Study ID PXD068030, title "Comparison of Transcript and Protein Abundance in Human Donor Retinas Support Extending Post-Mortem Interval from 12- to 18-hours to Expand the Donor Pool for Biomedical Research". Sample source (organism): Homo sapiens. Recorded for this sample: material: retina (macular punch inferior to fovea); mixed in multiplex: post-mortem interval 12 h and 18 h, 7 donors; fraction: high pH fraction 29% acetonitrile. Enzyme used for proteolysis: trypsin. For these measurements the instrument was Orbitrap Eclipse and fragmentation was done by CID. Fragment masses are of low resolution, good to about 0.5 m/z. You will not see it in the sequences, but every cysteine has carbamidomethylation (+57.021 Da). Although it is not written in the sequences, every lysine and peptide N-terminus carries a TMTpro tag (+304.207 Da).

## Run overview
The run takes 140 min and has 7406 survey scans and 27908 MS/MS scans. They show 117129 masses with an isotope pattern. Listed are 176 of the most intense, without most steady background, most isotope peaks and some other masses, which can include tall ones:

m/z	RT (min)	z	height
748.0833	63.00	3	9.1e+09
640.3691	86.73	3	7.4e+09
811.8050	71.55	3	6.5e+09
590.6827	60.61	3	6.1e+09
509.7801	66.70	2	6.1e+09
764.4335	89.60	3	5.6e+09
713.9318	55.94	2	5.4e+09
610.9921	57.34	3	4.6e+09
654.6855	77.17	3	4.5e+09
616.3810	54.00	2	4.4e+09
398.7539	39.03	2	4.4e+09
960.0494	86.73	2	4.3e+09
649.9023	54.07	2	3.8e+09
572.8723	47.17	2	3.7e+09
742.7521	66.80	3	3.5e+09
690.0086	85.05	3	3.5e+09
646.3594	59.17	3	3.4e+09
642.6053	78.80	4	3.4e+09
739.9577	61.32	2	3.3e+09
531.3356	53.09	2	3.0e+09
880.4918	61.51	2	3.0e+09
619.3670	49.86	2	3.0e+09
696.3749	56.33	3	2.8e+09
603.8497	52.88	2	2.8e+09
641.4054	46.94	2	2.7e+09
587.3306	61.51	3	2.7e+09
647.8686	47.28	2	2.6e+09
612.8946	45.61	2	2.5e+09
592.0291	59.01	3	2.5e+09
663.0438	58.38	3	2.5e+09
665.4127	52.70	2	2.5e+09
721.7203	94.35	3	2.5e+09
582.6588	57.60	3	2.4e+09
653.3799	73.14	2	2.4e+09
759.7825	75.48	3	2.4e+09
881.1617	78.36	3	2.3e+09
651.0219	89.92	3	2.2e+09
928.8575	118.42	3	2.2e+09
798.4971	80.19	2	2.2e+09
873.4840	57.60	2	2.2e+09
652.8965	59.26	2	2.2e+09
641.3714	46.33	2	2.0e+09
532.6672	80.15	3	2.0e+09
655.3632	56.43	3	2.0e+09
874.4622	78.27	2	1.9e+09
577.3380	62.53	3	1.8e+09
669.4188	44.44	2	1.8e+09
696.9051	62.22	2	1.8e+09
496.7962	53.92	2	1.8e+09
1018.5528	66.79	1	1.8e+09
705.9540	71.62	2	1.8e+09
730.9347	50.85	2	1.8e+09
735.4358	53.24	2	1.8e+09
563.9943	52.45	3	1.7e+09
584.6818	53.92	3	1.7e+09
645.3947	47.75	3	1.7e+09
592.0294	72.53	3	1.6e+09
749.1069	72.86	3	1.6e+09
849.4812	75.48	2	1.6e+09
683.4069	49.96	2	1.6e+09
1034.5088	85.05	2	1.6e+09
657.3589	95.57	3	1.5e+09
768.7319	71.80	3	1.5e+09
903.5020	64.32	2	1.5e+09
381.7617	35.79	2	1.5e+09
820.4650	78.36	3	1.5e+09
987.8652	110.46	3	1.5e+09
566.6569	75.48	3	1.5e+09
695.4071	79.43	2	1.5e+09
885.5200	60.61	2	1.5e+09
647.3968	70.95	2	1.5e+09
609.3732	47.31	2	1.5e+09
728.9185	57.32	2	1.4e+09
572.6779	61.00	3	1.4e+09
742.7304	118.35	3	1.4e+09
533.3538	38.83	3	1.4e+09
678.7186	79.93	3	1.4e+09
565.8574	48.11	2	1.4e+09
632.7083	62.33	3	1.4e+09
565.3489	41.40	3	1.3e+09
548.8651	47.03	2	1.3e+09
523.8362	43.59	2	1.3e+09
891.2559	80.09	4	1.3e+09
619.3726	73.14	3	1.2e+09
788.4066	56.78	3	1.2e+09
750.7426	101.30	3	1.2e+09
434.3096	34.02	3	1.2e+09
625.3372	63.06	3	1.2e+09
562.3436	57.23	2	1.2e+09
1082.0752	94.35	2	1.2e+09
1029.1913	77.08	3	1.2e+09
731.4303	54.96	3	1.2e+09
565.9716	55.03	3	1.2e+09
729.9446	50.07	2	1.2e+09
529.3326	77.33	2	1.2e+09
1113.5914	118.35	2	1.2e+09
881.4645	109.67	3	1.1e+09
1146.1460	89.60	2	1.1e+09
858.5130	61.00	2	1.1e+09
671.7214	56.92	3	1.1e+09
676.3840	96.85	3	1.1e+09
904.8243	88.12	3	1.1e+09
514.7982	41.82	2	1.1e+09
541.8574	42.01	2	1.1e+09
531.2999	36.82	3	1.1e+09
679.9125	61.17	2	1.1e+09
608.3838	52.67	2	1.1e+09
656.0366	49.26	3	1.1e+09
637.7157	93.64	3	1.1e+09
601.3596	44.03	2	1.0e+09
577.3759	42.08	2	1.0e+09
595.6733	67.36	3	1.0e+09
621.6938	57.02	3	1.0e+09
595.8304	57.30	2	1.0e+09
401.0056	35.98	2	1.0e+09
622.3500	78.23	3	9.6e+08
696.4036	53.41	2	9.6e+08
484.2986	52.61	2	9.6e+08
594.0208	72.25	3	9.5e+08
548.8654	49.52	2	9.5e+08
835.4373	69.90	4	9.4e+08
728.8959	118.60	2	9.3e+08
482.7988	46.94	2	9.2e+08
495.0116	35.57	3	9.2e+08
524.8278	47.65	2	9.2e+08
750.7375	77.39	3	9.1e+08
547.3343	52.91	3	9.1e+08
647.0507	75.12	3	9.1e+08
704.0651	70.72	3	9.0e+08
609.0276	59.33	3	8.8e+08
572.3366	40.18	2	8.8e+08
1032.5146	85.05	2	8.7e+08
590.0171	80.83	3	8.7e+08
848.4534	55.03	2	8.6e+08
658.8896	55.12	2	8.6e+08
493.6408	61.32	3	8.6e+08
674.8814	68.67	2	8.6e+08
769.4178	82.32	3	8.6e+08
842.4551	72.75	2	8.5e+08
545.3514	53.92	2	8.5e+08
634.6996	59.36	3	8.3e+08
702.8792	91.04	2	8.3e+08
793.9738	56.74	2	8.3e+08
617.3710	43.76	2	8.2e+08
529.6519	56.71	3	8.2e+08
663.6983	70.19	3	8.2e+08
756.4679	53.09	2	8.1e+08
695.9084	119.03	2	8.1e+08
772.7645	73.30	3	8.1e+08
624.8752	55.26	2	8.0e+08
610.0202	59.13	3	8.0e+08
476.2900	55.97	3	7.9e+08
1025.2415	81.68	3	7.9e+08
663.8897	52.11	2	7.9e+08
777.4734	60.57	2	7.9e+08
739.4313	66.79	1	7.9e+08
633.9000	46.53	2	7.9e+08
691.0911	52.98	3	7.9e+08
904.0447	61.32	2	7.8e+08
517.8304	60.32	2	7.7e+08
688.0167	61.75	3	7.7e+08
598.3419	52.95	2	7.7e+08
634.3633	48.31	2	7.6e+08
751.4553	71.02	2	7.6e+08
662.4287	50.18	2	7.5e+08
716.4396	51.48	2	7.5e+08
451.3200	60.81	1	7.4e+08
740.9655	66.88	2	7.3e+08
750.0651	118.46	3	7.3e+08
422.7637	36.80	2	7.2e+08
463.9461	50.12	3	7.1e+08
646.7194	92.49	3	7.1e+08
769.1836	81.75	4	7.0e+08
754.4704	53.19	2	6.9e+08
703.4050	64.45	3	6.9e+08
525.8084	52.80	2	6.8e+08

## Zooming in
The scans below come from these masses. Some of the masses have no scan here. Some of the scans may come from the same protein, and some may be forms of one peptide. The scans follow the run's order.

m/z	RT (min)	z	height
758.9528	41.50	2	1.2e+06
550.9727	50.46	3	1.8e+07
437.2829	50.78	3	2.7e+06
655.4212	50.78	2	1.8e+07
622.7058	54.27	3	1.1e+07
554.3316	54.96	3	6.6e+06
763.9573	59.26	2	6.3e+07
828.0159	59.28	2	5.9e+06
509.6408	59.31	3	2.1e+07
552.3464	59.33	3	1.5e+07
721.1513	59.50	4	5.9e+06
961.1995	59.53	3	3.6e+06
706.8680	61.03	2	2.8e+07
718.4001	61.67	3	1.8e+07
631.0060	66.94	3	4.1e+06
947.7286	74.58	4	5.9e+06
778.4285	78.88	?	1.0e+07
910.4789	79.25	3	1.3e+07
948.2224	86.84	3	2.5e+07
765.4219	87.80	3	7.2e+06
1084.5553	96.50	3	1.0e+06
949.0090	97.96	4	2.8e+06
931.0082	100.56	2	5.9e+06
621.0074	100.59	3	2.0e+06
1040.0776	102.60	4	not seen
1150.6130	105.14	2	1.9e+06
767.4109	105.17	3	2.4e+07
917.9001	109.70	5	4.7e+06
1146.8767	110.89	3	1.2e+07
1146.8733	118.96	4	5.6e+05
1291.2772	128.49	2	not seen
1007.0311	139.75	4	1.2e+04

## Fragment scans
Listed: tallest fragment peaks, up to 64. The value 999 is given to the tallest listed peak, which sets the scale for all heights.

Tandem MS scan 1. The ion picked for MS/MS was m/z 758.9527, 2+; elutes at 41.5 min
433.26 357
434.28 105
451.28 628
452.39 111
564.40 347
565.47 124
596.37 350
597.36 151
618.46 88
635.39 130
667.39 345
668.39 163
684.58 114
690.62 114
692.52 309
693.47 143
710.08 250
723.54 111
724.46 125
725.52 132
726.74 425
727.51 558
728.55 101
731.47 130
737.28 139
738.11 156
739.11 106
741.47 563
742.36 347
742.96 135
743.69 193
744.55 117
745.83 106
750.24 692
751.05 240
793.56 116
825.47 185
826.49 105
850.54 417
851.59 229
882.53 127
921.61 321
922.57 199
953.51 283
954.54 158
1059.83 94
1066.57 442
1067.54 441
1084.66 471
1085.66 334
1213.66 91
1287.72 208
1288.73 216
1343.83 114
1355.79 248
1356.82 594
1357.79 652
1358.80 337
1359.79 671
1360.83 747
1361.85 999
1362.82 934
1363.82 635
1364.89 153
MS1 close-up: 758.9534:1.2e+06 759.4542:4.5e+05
Possible identities:
#1 QYAGTGALK (0.99)
Marked peaks:
  750.24 p-H2O++
  451.28 y1+
  1084.66 y8+
  1066.57 b8+
  850.54 y6+
  433.26 b1+
  596.37 b2+
  564.40 y2+
  667.39 b3+
  1085.66 y8+ isotope
  921.61 y7+
  692.52 y4+
  953.51 b7+
  851.59 y6+ isotope
  922.57 y7+ isotope
  825.47 b5+
  668.39 b3+ isotope
  954.54 b7+ isotope
  597.36 b2+ isotope
  693.47 y4+ isotope
  635.39 y3+
  882.53 b6+
  724.46 b4+
  565.47 y2+ isotope
  793.56 y5+
  452.39 y1+ isotope
  826.49 b5+ isotope
  618.46 y3-NH3+

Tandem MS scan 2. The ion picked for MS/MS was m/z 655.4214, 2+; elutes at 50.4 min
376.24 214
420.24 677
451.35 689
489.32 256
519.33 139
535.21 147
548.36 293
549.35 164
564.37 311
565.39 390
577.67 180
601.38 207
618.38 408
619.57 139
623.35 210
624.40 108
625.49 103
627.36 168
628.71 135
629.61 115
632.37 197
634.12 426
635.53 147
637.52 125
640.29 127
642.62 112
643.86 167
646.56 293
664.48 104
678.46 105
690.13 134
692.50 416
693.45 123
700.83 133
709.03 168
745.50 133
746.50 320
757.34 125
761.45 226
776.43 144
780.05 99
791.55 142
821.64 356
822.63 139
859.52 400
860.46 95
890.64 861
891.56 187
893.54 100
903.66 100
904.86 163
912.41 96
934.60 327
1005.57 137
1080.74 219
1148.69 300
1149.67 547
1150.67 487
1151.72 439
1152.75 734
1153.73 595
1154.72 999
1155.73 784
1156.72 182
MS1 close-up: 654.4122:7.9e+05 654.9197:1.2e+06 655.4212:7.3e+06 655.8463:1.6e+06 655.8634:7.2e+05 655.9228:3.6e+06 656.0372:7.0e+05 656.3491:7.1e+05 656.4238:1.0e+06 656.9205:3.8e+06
Possible identities:
#1 ALEGALK (0.99)
Marked peaks:
  451.35 y1+
  692.50 y4+
  618.38 b3+
  859.52 b6+
  821.64 y5+
  934.60 y6+
  746.50 b5+
  564.37 y2+
  646.56 p-H2O++
  489.32 b2+
  376.24 b1+
  635.53 y3+
  822.63 y5+ isotope
  619.57 b3+ isotope
  693.45 y4+ isotope
  860.46 b6+ isotope

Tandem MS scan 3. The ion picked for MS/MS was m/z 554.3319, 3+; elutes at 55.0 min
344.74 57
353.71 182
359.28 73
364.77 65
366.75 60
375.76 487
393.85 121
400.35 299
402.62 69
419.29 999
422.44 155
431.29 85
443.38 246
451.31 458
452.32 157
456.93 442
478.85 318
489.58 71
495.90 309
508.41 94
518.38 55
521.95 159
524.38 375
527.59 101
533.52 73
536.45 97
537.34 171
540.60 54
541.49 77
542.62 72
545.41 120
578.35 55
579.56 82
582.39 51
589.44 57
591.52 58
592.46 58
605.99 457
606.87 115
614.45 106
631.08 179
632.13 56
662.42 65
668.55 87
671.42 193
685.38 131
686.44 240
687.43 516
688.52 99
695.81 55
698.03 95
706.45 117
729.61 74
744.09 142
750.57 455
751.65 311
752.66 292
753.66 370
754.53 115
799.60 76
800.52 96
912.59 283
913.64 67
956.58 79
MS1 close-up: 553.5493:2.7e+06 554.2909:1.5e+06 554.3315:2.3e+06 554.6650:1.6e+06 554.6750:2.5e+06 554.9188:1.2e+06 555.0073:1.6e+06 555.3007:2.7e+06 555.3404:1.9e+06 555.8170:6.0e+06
Possible identities:
#1 FRPLNQAEILR (0.35)
#2 anything else (0.65)
Marked peaks:
  687.43 b9++
  478.85 y8++
  631.08 b8++
  521.95 b6-H2O++
  422.44 y7++
  744.09 b10++
  527.59 y9++
  800.52 b4-H2O+
  956.58 y8+
  729.61 y6+

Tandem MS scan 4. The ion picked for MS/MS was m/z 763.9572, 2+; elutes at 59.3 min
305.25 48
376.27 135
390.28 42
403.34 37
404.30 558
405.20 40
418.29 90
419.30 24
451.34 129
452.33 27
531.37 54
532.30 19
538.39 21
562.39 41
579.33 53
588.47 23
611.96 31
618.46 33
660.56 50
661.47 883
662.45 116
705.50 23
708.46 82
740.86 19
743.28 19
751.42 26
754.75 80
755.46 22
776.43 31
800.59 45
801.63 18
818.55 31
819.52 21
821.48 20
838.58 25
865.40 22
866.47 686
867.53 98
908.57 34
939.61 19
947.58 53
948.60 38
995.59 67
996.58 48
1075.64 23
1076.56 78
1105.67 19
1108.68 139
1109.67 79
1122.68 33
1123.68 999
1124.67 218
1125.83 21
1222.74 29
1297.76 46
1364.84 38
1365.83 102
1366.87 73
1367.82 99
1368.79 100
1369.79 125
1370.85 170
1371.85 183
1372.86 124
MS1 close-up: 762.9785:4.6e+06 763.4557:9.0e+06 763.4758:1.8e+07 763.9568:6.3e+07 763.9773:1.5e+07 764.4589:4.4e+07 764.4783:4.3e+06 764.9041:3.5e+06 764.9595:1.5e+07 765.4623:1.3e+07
Possible identities:
#1 VPSYDPLK (0.95)
Marked peaks:
  1123.68 y7+
  661.47 y3+
  866.47 b5+
  404.30 b1+
  1124.67 y7+ isotope
  376.27 a1+
  451.34 y1+
  662.45 y3+ isotope
  867.53 b5+ isotope
  754.75 p-H2O++
  1076.56 b7+
  562.39 y7++
  405.20 b1+ isotope
  776.43 y4+
  452.33 y1+ isotope
  751.42 b4+
  838.58 a5+
  588.47 b3+
  1105.67 y7-H2O+
  939.61 y5+

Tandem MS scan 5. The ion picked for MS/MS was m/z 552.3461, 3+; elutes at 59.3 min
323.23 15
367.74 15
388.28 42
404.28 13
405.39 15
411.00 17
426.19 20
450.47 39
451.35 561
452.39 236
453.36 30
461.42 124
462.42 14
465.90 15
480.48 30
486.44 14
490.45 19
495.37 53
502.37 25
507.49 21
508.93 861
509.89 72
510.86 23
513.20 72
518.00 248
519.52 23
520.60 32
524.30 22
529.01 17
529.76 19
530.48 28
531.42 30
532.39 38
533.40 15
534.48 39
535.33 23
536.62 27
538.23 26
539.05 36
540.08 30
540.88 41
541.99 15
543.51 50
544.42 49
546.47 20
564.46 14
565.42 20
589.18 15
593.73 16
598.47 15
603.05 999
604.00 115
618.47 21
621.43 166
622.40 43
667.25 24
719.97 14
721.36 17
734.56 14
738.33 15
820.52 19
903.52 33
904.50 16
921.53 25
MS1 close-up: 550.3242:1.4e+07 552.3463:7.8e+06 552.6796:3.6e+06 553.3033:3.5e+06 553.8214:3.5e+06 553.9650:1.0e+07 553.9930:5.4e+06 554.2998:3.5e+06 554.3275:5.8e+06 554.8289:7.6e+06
Possible identities:
#1 VSTEVTLAVK (0.90)
Marked peaks:
  603.05 b9++
  508.93 b7-H2O++
  451.35 y1+
  518.00 b7++
  452.39 y1+ isotope
  621.43 y3+
  461.42 b6++
  622.40 y3+ isotope
  921.53 b6+

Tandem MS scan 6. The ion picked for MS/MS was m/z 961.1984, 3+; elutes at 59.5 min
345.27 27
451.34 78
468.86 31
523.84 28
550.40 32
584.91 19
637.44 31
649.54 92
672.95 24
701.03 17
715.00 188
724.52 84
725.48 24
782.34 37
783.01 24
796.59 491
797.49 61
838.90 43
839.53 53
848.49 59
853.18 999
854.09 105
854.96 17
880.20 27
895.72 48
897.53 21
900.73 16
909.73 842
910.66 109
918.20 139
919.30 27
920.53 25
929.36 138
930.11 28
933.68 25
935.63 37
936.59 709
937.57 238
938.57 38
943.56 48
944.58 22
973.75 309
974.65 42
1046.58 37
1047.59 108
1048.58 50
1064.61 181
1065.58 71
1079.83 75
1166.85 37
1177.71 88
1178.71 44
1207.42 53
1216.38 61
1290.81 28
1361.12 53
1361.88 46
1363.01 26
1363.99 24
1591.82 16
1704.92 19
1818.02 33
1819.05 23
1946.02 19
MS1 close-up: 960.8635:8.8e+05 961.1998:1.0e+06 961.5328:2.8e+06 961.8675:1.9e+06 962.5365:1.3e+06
Possible identities:
#1 KGGETSEMYLIQPDSSVK (0.99)
Marked peaks:
  853.18 b10++
  909.73 b11++
  936.59 y6+
  796.59 b9++
  973.75 b12++
  937.57 y6+ isotope
  715.00 b8++
  1064.61 y7+
  1047.59 y7-NH3+
  649.54 b7++
  1177.71 y8+
  724.52 y4+
  451.34 y1+
  1079.83 b14++
  1065.58 y7+ isotope
  1216.38 b17++
  848.49 y12-H2O++
  839.53 y5+
  1048.58 y7-NH3+ isotope
  1178.71 y8+ isotope
  1166.85 b16++
  1046.58 y7-H2O+
  1818.02 b11+
  550.40 y2+
  468.86 y6++
  637.44 y3+
  1290.81 y9+
  725.48 y4+ isotope
  1819.05 b11+ isotope
  1704.92 b10+
  1946.02 b12+
  1591.82 b9+

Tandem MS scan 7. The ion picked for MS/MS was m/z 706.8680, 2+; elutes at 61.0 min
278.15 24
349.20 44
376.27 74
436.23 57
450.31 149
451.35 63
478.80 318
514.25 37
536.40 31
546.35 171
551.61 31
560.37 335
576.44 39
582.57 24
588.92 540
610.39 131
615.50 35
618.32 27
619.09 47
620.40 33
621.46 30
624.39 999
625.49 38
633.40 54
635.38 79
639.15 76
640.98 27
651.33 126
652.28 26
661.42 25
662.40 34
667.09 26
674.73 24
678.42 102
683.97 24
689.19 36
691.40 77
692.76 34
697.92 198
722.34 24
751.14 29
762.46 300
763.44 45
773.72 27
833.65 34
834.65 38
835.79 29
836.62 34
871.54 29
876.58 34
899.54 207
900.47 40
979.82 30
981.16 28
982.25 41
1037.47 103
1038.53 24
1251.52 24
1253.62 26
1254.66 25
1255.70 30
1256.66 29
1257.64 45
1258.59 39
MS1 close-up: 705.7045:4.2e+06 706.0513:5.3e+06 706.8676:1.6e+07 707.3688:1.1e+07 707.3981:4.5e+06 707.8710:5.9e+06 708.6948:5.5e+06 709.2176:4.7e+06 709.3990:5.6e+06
Possible identities:
#1 APFAAHGYGAF (0.99)
Marked peaks:
  624.39 b10++
  588.92 b9++
  560.37 b8++
  478.80 b7++
  762.46 b5+
  899.54 b6+
  697.92 p-H2O++
  450.31 b6++
  651.33 y6+
  1037.47 y10+
  691.40 b4+
  376.27 b1+
  763.44 b5+ isotope
  900.47 b6+ isotope
  514.25 y5+
  620.40 b3+
  871.54 a6+
  652.28 y6+ isotope
  1038.53 y10+ isotope
  722.34 y7+

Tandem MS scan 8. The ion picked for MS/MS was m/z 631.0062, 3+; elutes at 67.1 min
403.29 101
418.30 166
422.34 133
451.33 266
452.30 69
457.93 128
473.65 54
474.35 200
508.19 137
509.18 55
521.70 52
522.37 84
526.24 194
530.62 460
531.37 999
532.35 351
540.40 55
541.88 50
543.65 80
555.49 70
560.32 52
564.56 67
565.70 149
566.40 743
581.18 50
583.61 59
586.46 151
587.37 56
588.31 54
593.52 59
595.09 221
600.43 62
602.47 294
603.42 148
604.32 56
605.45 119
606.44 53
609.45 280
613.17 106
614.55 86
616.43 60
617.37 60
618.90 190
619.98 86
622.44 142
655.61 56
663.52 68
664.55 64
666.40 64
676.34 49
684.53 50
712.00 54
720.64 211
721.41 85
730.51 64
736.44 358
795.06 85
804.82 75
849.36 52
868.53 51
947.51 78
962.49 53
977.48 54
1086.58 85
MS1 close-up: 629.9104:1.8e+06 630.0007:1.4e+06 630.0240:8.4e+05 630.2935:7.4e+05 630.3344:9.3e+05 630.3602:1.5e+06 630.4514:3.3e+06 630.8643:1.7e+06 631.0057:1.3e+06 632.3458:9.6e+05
Possible identities:
#1 LLAQLAQECQEQR (0.99)
Marked peaks:
  531.37 b2+
  532.35 b2+ isotope
  602.47 b3+
  418.30 b1+
  586.46 b8++
  603.42 b3+ isotope
  457.93 b6++
  795.06 b11++
  666.40 b9++
  977.48 y7+
  849.36 y6+
  560.32 y4+

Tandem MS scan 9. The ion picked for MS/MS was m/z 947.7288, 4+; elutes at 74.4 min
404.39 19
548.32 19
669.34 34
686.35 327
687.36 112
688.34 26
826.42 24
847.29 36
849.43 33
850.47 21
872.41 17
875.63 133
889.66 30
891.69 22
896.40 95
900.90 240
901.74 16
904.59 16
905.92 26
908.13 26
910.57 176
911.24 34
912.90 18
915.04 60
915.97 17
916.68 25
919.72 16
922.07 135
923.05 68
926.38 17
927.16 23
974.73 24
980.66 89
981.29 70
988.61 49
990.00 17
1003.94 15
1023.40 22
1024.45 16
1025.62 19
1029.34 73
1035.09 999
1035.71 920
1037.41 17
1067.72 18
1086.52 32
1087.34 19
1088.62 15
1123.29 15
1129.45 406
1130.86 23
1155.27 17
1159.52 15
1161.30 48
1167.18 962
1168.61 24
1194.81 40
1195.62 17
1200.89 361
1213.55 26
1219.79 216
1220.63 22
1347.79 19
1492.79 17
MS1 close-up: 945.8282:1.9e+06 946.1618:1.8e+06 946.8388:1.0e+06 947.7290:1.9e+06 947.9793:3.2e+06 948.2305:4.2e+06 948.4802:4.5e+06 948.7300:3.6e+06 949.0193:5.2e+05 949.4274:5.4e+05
Possible identities: none found

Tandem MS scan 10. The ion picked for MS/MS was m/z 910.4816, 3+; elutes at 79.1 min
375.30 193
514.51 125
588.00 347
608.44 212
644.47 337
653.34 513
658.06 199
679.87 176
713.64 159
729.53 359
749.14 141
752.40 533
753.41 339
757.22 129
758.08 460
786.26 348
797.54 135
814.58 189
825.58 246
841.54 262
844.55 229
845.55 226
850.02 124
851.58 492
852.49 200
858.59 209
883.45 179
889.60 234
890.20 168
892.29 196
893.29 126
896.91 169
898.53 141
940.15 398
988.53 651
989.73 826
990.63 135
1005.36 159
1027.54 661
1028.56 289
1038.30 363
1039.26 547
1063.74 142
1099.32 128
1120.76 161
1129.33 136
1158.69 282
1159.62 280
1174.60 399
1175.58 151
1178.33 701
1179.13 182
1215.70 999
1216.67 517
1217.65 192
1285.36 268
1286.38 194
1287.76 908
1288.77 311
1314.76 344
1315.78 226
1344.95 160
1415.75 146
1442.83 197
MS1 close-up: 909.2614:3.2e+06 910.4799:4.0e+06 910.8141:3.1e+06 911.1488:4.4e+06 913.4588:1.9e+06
Possible identities:
#1 YGQSTGEFLQVGGIHVVYDLSR (0.99)
Marked peaks:
  1215.70 y11+
  1287.76 b9+
  989.73 b16++
  1178.33 b19++
  1027.54 b7+
  988.53 y8+
  1039.26 y19++ or b17++
  752.40 y6+
  1216.67 y11+ isotope
  653.34 y5+
  851.58 y7+
  758.08 b11++
  1174.60 b8+
  940.15 b15++
  786.26 b12++
  1314.76 y12+
  753.41 y6+ isotope
  1288.77 b9+ isotope
  1028.56 b7+ isotope
  1158.69 y10+
  841.54 b5+
  1315.78 y12+ isotope
  608.44 y11++
  852.49 y7+ isotope
  658.06 y12++
  1442.83 y13+
  375.30 y3+
  1120.76 b18++
  1175.58 b8+ isotope
  1415.75 b10+
  898.53 b6+

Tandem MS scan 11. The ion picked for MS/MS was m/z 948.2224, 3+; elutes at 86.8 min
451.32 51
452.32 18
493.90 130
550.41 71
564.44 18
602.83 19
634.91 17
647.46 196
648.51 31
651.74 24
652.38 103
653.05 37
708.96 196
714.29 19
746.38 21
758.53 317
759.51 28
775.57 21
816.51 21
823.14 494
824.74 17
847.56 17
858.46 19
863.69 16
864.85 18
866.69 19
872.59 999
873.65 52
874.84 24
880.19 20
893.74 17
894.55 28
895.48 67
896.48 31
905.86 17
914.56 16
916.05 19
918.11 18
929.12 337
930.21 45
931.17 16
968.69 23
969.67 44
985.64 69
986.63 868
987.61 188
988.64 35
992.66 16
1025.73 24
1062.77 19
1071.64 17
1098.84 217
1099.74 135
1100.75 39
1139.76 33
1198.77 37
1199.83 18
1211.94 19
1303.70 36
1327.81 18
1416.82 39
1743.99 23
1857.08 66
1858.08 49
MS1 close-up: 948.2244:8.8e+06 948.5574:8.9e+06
Possible identities:
#1 TNILNSEQVIVEVLPNQPVK (0.99)
Marked peaks:
  872.59 b13++
  986.63 y6+
  823.14 b12++
  929.12 b14++
  758.53 b11++
  1098.84 b17++
  647.46 y3+
  708.96 b10++
  987.61 y6+ isotope
  1099.74 y7+
  493.90 y6++
  652.38 b9++
  550.41 y2+
  1857.08 b14+
  451.32 y1+
  1858.08 b14+ isotope
  969.67 y6-NH3+
  1100.75 y7+ isotope
  1416.82 b10+
  1198.77 y8+
  1303.70 b9+
  648.51 y3+ isotope
  1025.73 b16-H2O++
  1743.99 b13+
  775.57 y4+
  746.38 b4+
  1327.81 y9+
  452.32 y1+ isotope
  1199.83 y8+ isotope

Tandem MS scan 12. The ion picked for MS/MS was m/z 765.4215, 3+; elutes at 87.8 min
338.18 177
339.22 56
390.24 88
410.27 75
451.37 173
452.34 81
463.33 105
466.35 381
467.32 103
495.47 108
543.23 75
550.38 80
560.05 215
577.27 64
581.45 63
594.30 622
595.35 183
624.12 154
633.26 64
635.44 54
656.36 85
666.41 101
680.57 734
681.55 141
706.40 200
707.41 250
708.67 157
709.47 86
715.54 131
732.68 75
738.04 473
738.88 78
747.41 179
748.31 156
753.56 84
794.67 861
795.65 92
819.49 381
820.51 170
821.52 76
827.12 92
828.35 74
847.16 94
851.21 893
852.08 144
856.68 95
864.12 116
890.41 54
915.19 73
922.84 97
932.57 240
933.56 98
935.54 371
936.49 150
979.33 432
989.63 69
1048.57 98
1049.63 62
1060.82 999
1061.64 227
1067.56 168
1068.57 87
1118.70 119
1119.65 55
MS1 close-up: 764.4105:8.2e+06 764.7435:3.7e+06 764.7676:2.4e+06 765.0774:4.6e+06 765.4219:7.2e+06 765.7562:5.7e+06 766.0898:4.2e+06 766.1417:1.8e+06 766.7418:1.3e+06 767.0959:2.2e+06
Possible identities:
#1 QCLILGEQIDLLQQYR (0.99)
Marked peaks:
  1060.82 b15++
  851.21 b12++
  794.67 b11++
  680.57 b9++
  594.30 y4+
  738.04 b10++
  979.33 b14++
  466.35 y3+
  819.49 b4+
  935.54 y7+
  707.41 y5+
  932.57 b5+
  706.40 b3+
  595.35 y4+ isotope
  338.18 y2+
  820.51 y6+
  624.12 b8++
  936.49 y7+ isotope
  1118.70 b7+
  467.32 y3+ isotope
  1048.57 y8+
  933.56 b5+ isotope
  821.52 y6+ isotope
  915.19 b13++
  989.63 b6+
  577.27 y4-NH3+
  1049.63 y8+ isotope
  1119.65 b7+ isotope

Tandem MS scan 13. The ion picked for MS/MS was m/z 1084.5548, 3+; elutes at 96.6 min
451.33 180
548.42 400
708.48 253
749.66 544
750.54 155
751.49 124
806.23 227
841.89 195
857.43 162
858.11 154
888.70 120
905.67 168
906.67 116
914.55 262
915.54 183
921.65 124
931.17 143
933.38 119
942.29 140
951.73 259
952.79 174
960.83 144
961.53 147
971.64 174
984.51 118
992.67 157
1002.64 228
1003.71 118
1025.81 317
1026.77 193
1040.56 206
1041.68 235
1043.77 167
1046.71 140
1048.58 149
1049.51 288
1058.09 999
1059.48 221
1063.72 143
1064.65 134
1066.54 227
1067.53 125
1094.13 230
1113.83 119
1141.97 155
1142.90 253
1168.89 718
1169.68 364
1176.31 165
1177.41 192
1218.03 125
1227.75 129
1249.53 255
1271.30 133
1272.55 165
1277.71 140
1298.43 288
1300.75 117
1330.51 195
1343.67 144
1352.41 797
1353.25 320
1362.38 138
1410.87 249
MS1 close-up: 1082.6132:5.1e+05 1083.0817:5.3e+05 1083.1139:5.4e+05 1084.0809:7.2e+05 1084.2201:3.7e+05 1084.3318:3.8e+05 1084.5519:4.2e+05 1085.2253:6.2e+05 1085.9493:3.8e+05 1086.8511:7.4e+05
Possible identities:
#1 QEGIATSDNFM[Oxidation]QAFLNVLDQCPK picked at isotope +1 (0.90)
Marked peaks:
  1352.41 b21++
  548.42 y2+
  951.73 y5+
  708.48 y3+
  1094.13 b17++
  451.33 y1+
  952.79 y5+ isotope
  1272.55 b20++
  857.43 b13++
  931.17 b14++
  1046.71 y6-H2O+
  1277.71 y8+

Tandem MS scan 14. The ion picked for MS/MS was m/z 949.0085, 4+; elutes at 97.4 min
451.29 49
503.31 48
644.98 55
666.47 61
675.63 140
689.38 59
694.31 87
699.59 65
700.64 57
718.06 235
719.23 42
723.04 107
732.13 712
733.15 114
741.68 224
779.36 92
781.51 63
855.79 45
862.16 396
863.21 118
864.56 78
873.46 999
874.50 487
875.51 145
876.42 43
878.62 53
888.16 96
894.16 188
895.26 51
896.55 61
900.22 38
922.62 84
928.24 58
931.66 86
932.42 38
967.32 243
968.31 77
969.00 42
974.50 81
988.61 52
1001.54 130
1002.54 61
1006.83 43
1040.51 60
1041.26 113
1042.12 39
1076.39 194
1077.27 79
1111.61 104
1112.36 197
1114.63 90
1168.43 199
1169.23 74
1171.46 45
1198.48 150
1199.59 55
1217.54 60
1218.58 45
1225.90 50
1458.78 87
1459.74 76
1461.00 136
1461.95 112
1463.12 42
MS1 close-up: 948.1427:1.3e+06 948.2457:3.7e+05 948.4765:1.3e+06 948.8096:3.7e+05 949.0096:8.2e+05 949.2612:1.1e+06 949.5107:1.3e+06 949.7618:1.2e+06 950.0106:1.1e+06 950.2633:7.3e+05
Possible identities:
#1 KPVEEGTLPYPIFAAIDNDLQPSWQEAR (0.99)
Marked peaks:
  873.46 y7+
  732.13 b8++
  874.50 y7+ isotope
  862.16 b10++
  967.32 b12++
  1168.43 b16++
  1076.39 b14++
  675.63 b7++
  1461.00 b21++
  1001.54 y8+
  1111.61 b15++
  1114.63 y9+
  1458.78 y12+
  1459.74 y12+ isotope
  1002.54 y8+ isotope
  689.38 y5+
  1225.90 b17++
  503.31 y4+

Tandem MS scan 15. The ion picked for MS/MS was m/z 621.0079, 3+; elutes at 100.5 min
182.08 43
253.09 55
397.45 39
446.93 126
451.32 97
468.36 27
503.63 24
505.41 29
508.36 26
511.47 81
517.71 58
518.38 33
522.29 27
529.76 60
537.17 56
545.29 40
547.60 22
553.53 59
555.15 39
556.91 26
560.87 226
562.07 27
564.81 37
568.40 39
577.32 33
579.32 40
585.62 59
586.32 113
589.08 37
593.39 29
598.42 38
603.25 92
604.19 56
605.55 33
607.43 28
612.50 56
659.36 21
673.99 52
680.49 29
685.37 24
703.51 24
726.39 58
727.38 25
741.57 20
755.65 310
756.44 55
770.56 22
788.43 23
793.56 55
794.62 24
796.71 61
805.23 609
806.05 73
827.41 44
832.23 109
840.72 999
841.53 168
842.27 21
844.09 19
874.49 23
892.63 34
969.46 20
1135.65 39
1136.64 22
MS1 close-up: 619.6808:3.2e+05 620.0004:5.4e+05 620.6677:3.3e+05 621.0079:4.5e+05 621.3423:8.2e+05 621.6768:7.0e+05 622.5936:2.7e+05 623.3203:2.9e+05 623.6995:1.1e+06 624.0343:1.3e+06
Possible identities:
#1 LVYLVENPGGYVAY (0.99)
Marked peaks:
  840.72 b13++
  805.23 b12++
  755.65 b11++
  446.93 b5++
  511.47 b6++
  726.39 y7+
  253.09 y2+
  793.56 b4+
  182.08 y1+
  568.40 b7++
  1135.65 b7+
  892.63 b5+
  680.49 b3+
  727.38 y7+ isotope
  794.62 b4+ isotope
  1136.64 b7+ isotope
  969.46 y9+

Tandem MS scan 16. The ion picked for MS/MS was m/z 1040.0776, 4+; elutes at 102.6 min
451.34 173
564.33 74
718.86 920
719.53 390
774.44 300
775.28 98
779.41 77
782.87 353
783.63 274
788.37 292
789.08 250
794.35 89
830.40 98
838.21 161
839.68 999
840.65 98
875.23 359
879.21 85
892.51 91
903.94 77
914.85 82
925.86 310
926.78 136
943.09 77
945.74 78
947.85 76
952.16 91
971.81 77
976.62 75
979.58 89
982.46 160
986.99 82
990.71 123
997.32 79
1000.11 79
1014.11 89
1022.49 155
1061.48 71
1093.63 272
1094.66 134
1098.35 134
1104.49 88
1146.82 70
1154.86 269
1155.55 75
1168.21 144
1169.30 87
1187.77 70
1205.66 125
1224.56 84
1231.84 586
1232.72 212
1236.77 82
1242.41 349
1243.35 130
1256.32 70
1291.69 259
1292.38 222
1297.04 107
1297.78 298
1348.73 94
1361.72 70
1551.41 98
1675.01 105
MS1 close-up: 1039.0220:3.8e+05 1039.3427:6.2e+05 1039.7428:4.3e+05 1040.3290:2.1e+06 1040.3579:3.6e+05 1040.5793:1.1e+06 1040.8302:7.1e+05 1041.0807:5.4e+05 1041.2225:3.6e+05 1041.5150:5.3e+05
Possible identities:
#1 ETPFLSNPGTNLVFEDEITALQPEVDKLK (0.99)
Marked peaks:
  839.68 y9++
  718.86 y7++
  1231.84 b20-H2O++
  875.23 y10++
  782.87 y8++
  1242.41 y16++
  925.86 y11++
  1093.63 b7+
  1154.86 b18++
  1291.69 y17++
  451.34 y1+
  1022.49 y22+++
  1098.35 b17++
  1094.66 b7+ isotope
  1297.04 b21++
  1675.01 b13+
  1348.73 b10+
  892.51 b5+
  979.58 b6+
  1104.49 y14++
  779.41 b4+
  564.33 y2+

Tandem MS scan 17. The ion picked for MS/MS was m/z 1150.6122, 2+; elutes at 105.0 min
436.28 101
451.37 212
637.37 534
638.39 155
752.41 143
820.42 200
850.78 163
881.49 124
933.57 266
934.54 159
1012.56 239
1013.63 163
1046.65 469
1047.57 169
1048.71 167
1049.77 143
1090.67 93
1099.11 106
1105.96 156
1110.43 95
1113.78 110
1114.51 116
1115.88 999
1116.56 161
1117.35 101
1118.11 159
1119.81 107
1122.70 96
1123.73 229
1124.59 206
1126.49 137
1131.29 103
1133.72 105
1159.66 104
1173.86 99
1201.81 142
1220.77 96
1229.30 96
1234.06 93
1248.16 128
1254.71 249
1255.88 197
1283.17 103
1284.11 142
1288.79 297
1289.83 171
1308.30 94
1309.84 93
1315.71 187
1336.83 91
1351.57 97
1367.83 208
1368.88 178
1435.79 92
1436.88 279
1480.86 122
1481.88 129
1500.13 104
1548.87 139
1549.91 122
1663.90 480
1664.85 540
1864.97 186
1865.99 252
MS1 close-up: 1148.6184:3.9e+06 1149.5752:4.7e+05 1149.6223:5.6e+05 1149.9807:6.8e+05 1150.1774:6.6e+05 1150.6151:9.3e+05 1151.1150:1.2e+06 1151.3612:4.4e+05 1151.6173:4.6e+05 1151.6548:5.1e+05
Possible identities:
#1 MGPTELLIEMEDWK (0.99)
Marked peaks:
  1664.85 b12+ isotope
  637.37 y2+
  1663.90 b12+
  1046.65 b7+
  1288.79 b9+
  933.57 b6+
  1865.99 y13+ isotope
  1254.71 y7+
  1012.56 y5+
  451.37 y1+
  1367.83 y8+
  820.42 b5+
  1255.88 y7+ isotope
  1864.97 y13+
  1368.88 y8+ isotope
  1289.83 b9+ isotope
  1047.57 b7+ isotope
  1013.63 y5+ isotope
  934.54 b6+ isotope
  638.39 y2+ isotope
  752.41 y3+
  1548.87 b11+
  1481.88 y9+ isotope
  881.49 y4+
  1480.86 y9+
  1549.91 b11+ isotope
  1159.66 b8+
  436.28 b1+

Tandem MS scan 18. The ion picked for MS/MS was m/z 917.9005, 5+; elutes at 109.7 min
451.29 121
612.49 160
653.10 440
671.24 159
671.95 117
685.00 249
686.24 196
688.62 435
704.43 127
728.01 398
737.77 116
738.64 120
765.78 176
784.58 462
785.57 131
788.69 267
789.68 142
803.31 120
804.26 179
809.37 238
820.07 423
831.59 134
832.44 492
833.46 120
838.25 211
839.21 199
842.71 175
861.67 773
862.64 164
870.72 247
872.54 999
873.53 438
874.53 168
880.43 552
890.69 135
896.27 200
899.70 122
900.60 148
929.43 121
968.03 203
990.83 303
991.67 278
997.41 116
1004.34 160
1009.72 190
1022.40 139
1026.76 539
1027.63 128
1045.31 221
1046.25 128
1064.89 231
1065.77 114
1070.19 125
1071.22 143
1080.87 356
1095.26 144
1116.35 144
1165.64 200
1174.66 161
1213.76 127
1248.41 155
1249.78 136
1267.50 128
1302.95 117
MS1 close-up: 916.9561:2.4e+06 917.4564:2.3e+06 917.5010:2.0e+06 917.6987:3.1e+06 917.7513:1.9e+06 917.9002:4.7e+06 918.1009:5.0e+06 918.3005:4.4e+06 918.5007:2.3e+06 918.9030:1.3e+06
Possible identities:
#1 QVHDEEVAELLATLQASSQAAAEVDVTVAKPDLTSALR picked at isotope +1 (0.90)
Marked peaks:
  872.54 y8+
  1026.76 b16++
  784.58 b11++ or b4+
  653.10 y9++
  873.53 y8+ isotope
  688.62 y10++
  820.07 b12++
  728.01 b10++
  1080.87 y18++
  990.83 b15++
  788.69 y12++
  870.72 b13++
  1045.31 y17++
  838.25 y13++
  1009.72 y16++
  1116.35 y19++
  1267.50 y22++
  1070.19 b17++
  1302.95 y23++

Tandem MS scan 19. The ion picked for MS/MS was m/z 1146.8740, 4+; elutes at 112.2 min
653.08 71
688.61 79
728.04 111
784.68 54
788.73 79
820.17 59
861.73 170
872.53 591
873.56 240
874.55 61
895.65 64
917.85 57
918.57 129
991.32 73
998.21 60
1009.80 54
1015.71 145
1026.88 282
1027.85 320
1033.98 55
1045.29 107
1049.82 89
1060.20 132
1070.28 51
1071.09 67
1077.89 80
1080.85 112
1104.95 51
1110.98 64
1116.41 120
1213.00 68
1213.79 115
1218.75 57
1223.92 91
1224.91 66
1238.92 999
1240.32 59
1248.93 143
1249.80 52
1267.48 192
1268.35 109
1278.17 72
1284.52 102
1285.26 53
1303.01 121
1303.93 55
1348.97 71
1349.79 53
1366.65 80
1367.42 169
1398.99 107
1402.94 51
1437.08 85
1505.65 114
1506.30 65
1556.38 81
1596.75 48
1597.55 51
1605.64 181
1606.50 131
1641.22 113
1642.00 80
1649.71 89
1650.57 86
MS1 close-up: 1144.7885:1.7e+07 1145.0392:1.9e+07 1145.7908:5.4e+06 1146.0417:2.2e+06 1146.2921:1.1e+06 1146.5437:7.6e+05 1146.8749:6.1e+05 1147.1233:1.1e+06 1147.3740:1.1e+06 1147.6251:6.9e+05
Possible identities:
#1 QVHDEEVAELLATLQASSQAAAEVDVTVAKPDLTSALR (0.99)
Marked peaks:
  872.53 y8+
  1026.88 b16++
  873.56 y8+ isotope
  1267.48 y22++
  1605.64 b28++
  1248.93 b21++
  1303.01 y23++
  1116.41 y19++
  1505.65 b26++
  1641.22 b29++
  1080.85 y18++
  728.04 b10++
  1045.29 y17++
  1284.52 b22++
  1223.92 y21++
  1366.65 y24++
  688.61 y10++
  653.08 y9++
  1348.97 b23++
  820.17 b12++
  1009.80 y16++
  1070.28 b17++

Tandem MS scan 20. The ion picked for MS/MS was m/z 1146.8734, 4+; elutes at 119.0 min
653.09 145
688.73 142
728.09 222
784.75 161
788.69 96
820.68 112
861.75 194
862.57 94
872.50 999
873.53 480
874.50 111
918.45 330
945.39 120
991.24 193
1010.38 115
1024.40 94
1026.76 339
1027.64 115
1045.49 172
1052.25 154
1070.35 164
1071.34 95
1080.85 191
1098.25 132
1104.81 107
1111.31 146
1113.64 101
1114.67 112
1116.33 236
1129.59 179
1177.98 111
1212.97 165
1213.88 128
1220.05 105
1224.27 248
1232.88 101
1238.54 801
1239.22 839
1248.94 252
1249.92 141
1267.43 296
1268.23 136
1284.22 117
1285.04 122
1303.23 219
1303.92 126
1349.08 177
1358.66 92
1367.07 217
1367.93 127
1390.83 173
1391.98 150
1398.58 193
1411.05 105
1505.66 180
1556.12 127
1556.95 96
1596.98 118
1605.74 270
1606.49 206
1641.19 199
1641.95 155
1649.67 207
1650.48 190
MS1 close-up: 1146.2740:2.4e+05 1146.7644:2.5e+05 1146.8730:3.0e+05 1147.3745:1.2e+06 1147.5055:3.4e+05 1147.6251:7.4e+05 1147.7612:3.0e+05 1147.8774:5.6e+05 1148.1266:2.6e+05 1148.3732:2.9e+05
The same precursor as scan 19, but 7 min later. The peaks in common include that scan's b26++, b29++, y8+, y9++, y18++, y19++, y22++ and y24++.
Possible identities:
#1 QVHDEEVAELLATLQASSQAAAEVDVTVAKPDLTSALR (0.99)
Marked peaks:
  872.50 y8+
  1238.54 b30+++
  873.53 y8+ isotope
  1026.76 b16++
  1267.43 y22++
  1248.94 b21++
  1116.33 y19++
  728.09 b10++
  1367.07 y24++
  1641.19 b29++
  991.24 b15++
  1398.58 b24++
  1080.85 y18++
  1505.66 b26++
  1349.08 b23++
  1070.35 b17++
  653.09 y9++
  1556.12 b27++
  1284.22 b22++
  1177.98 b19++
  1113.64 b18++ or a7+
  788.69 y12++

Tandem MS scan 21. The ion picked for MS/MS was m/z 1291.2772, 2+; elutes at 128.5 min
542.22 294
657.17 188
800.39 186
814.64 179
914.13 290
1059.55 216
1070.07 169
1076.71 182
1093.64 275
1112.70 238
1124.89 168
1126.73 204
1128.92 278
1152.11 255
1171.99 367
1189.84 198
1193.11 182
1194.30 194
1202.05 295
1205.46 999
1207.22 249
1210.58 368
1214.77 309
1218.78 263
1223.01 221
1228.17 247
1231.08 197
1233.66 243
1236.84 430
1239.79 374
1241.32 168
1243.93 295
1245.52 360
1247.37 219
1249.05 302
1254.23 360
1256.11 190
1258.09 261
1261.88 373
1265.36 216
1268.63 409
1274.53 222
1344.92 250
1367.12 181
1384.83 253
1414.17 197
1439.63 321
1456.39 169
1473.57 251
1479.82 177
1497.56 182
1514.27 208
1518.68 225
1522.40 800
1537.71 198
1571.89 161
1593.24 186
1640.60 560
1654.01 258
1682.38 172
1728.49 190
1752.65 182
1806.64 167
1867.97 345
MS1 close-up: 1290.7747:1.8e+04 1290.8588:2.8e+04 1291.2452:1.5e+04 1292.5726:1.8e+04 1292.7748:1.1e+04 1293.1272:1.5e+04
Possible identities: no reliable match

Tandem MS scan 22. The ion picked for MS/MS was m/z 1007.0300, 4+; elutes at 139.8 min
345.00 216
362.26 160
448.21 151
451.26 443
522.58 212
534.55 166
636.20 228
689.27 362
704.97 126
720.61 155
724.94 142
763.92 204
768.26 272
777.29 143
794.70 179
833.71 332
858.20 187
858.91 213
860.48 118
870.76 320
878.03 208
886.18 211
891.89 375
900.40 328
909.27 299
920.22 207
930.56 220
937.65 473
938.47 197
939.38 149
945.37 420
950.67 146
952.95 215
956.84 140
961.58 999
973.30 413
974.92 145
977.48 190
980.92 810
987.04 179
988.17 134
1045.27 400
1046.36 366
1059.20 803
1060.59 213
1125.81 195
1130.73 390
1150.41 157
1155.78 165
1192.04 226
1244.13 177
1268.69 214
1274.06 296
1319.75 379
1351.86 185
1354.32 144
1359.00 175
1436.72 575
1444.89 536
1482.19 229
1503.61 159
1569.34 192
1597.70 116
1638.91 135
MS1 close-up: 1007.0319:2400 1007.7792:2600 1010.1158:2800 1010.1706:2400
Possible identities: no reliable match

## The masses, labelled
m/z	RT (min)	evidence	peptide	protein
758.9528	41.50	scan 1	QYAGTGALK	SACM1L
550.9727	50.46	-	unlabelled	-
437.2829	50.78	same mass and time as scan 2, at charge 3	ALEGALK	KIF5A
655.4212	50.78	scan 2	ALEGALK	KIF5A
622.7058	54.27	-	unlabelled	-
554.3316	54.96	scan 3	FRPLNQAEILR (only a guess)	KIF5A, if the peptide is right
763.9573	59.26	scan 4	VPSYDPLK	NT5E
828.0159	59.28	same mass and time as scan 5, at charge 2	VSTEVTLAVK	SACM1L
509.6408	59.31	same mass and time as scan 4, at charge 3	VPSYDPLK	NT5E
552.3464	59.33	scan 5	VSTEVTLAVK	SACM1L
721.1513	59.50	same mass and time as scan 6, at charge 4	KGGETSEMYLIQPDSSVK	FGB
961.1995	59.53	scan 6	KGGETSEMYLIQPDSSVK	FGB
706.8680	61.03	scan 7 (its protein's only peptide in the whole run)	APFAAHGYGAF	PSMB2 (rests on one peptide)
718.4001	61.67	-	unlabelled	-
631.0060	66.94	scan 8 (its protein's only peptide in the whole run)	LLAQLAQECQEQR	PLCB3 (rests on one peptide)
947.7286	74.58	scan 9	unlabelled	-
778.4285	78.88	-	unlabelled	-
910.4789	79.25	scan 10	YGQSTGEFLQVGGIHVVYDLSR	NT5E
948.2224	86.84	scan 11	TNILNSEQVIVEVLPNQPVK	SMCHD1
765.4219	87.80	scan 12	QCLILGEQIDLLQQYR	SMCHD1
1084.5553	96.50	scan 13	QEGIATSDNFM[Oxidation]QAFLNVLDQCPK picked at isotope +1	EIF4G2
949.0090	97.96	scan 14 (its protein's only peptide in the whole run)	KPVEEGTLPYPIFAAIDNDLQPSWQEAR	PLA2G4C (rests on one peptide)
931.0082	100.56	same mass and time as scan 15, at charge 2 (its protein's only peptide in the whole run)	LVYLVENPGGYVAY	TFRC (rests on one peptide)
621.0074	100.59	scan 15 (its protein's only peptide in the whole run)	LVYLVENPGGYVAY	TFRC (rests on one peptide)
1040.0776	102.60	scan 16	ETPFLSNPGTNLVFEDEITALQPEVDKLK	NT5E
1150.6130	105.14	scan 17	MGPTELLIEMEDWK	FGB
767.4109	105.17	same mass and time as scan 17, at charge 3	MGPTELLIEMEDWK	FGB
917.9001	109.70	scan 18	QVHDEEVAELLATLQASSQAAAEVDVTVAKPDLTSALR picked at isotope +1	INA
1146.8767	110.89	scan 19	QVHDEEVAELLATLQASSQAAAEVDVTVAKPDLTSALR	INA
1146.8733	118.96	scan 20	QVHDEEVAELLATLQASSQAAAEVDVTVAKPDLTSALR	INA
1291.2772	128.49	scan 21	unlabelled	-
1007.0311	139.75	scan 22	unlabelled	-

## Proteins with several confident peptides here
- Scans 1 and 5: 2 peptides of Phosphatidylinositol-3-phosphatase SAC1 (SACM1L, Q9NTJ5). These scans cover residues 36-45 and 448-456 of its 587 residues.
- Scans 4, 10 and 16: 3 peptides of 5'-nucleotidase (NT5E, P21589). These scans cover residues 180-208, 442-463 and 481-488 of its 574 residues.
- Scans 6 and 17: 2 peptides of Fibrinogen beta chain (FGB, P02675). These scans cover residues 247-264 and 335-348 of its 491 residues.
- Scans 11 and 12: 2 peptides of Structural maintenance of chromosomes flexible hinge domain-containing protein 1 (SMCHD1, A6NHR9). These scans cover residues 1471-1490 and 1898-1913 of its 2005 residues.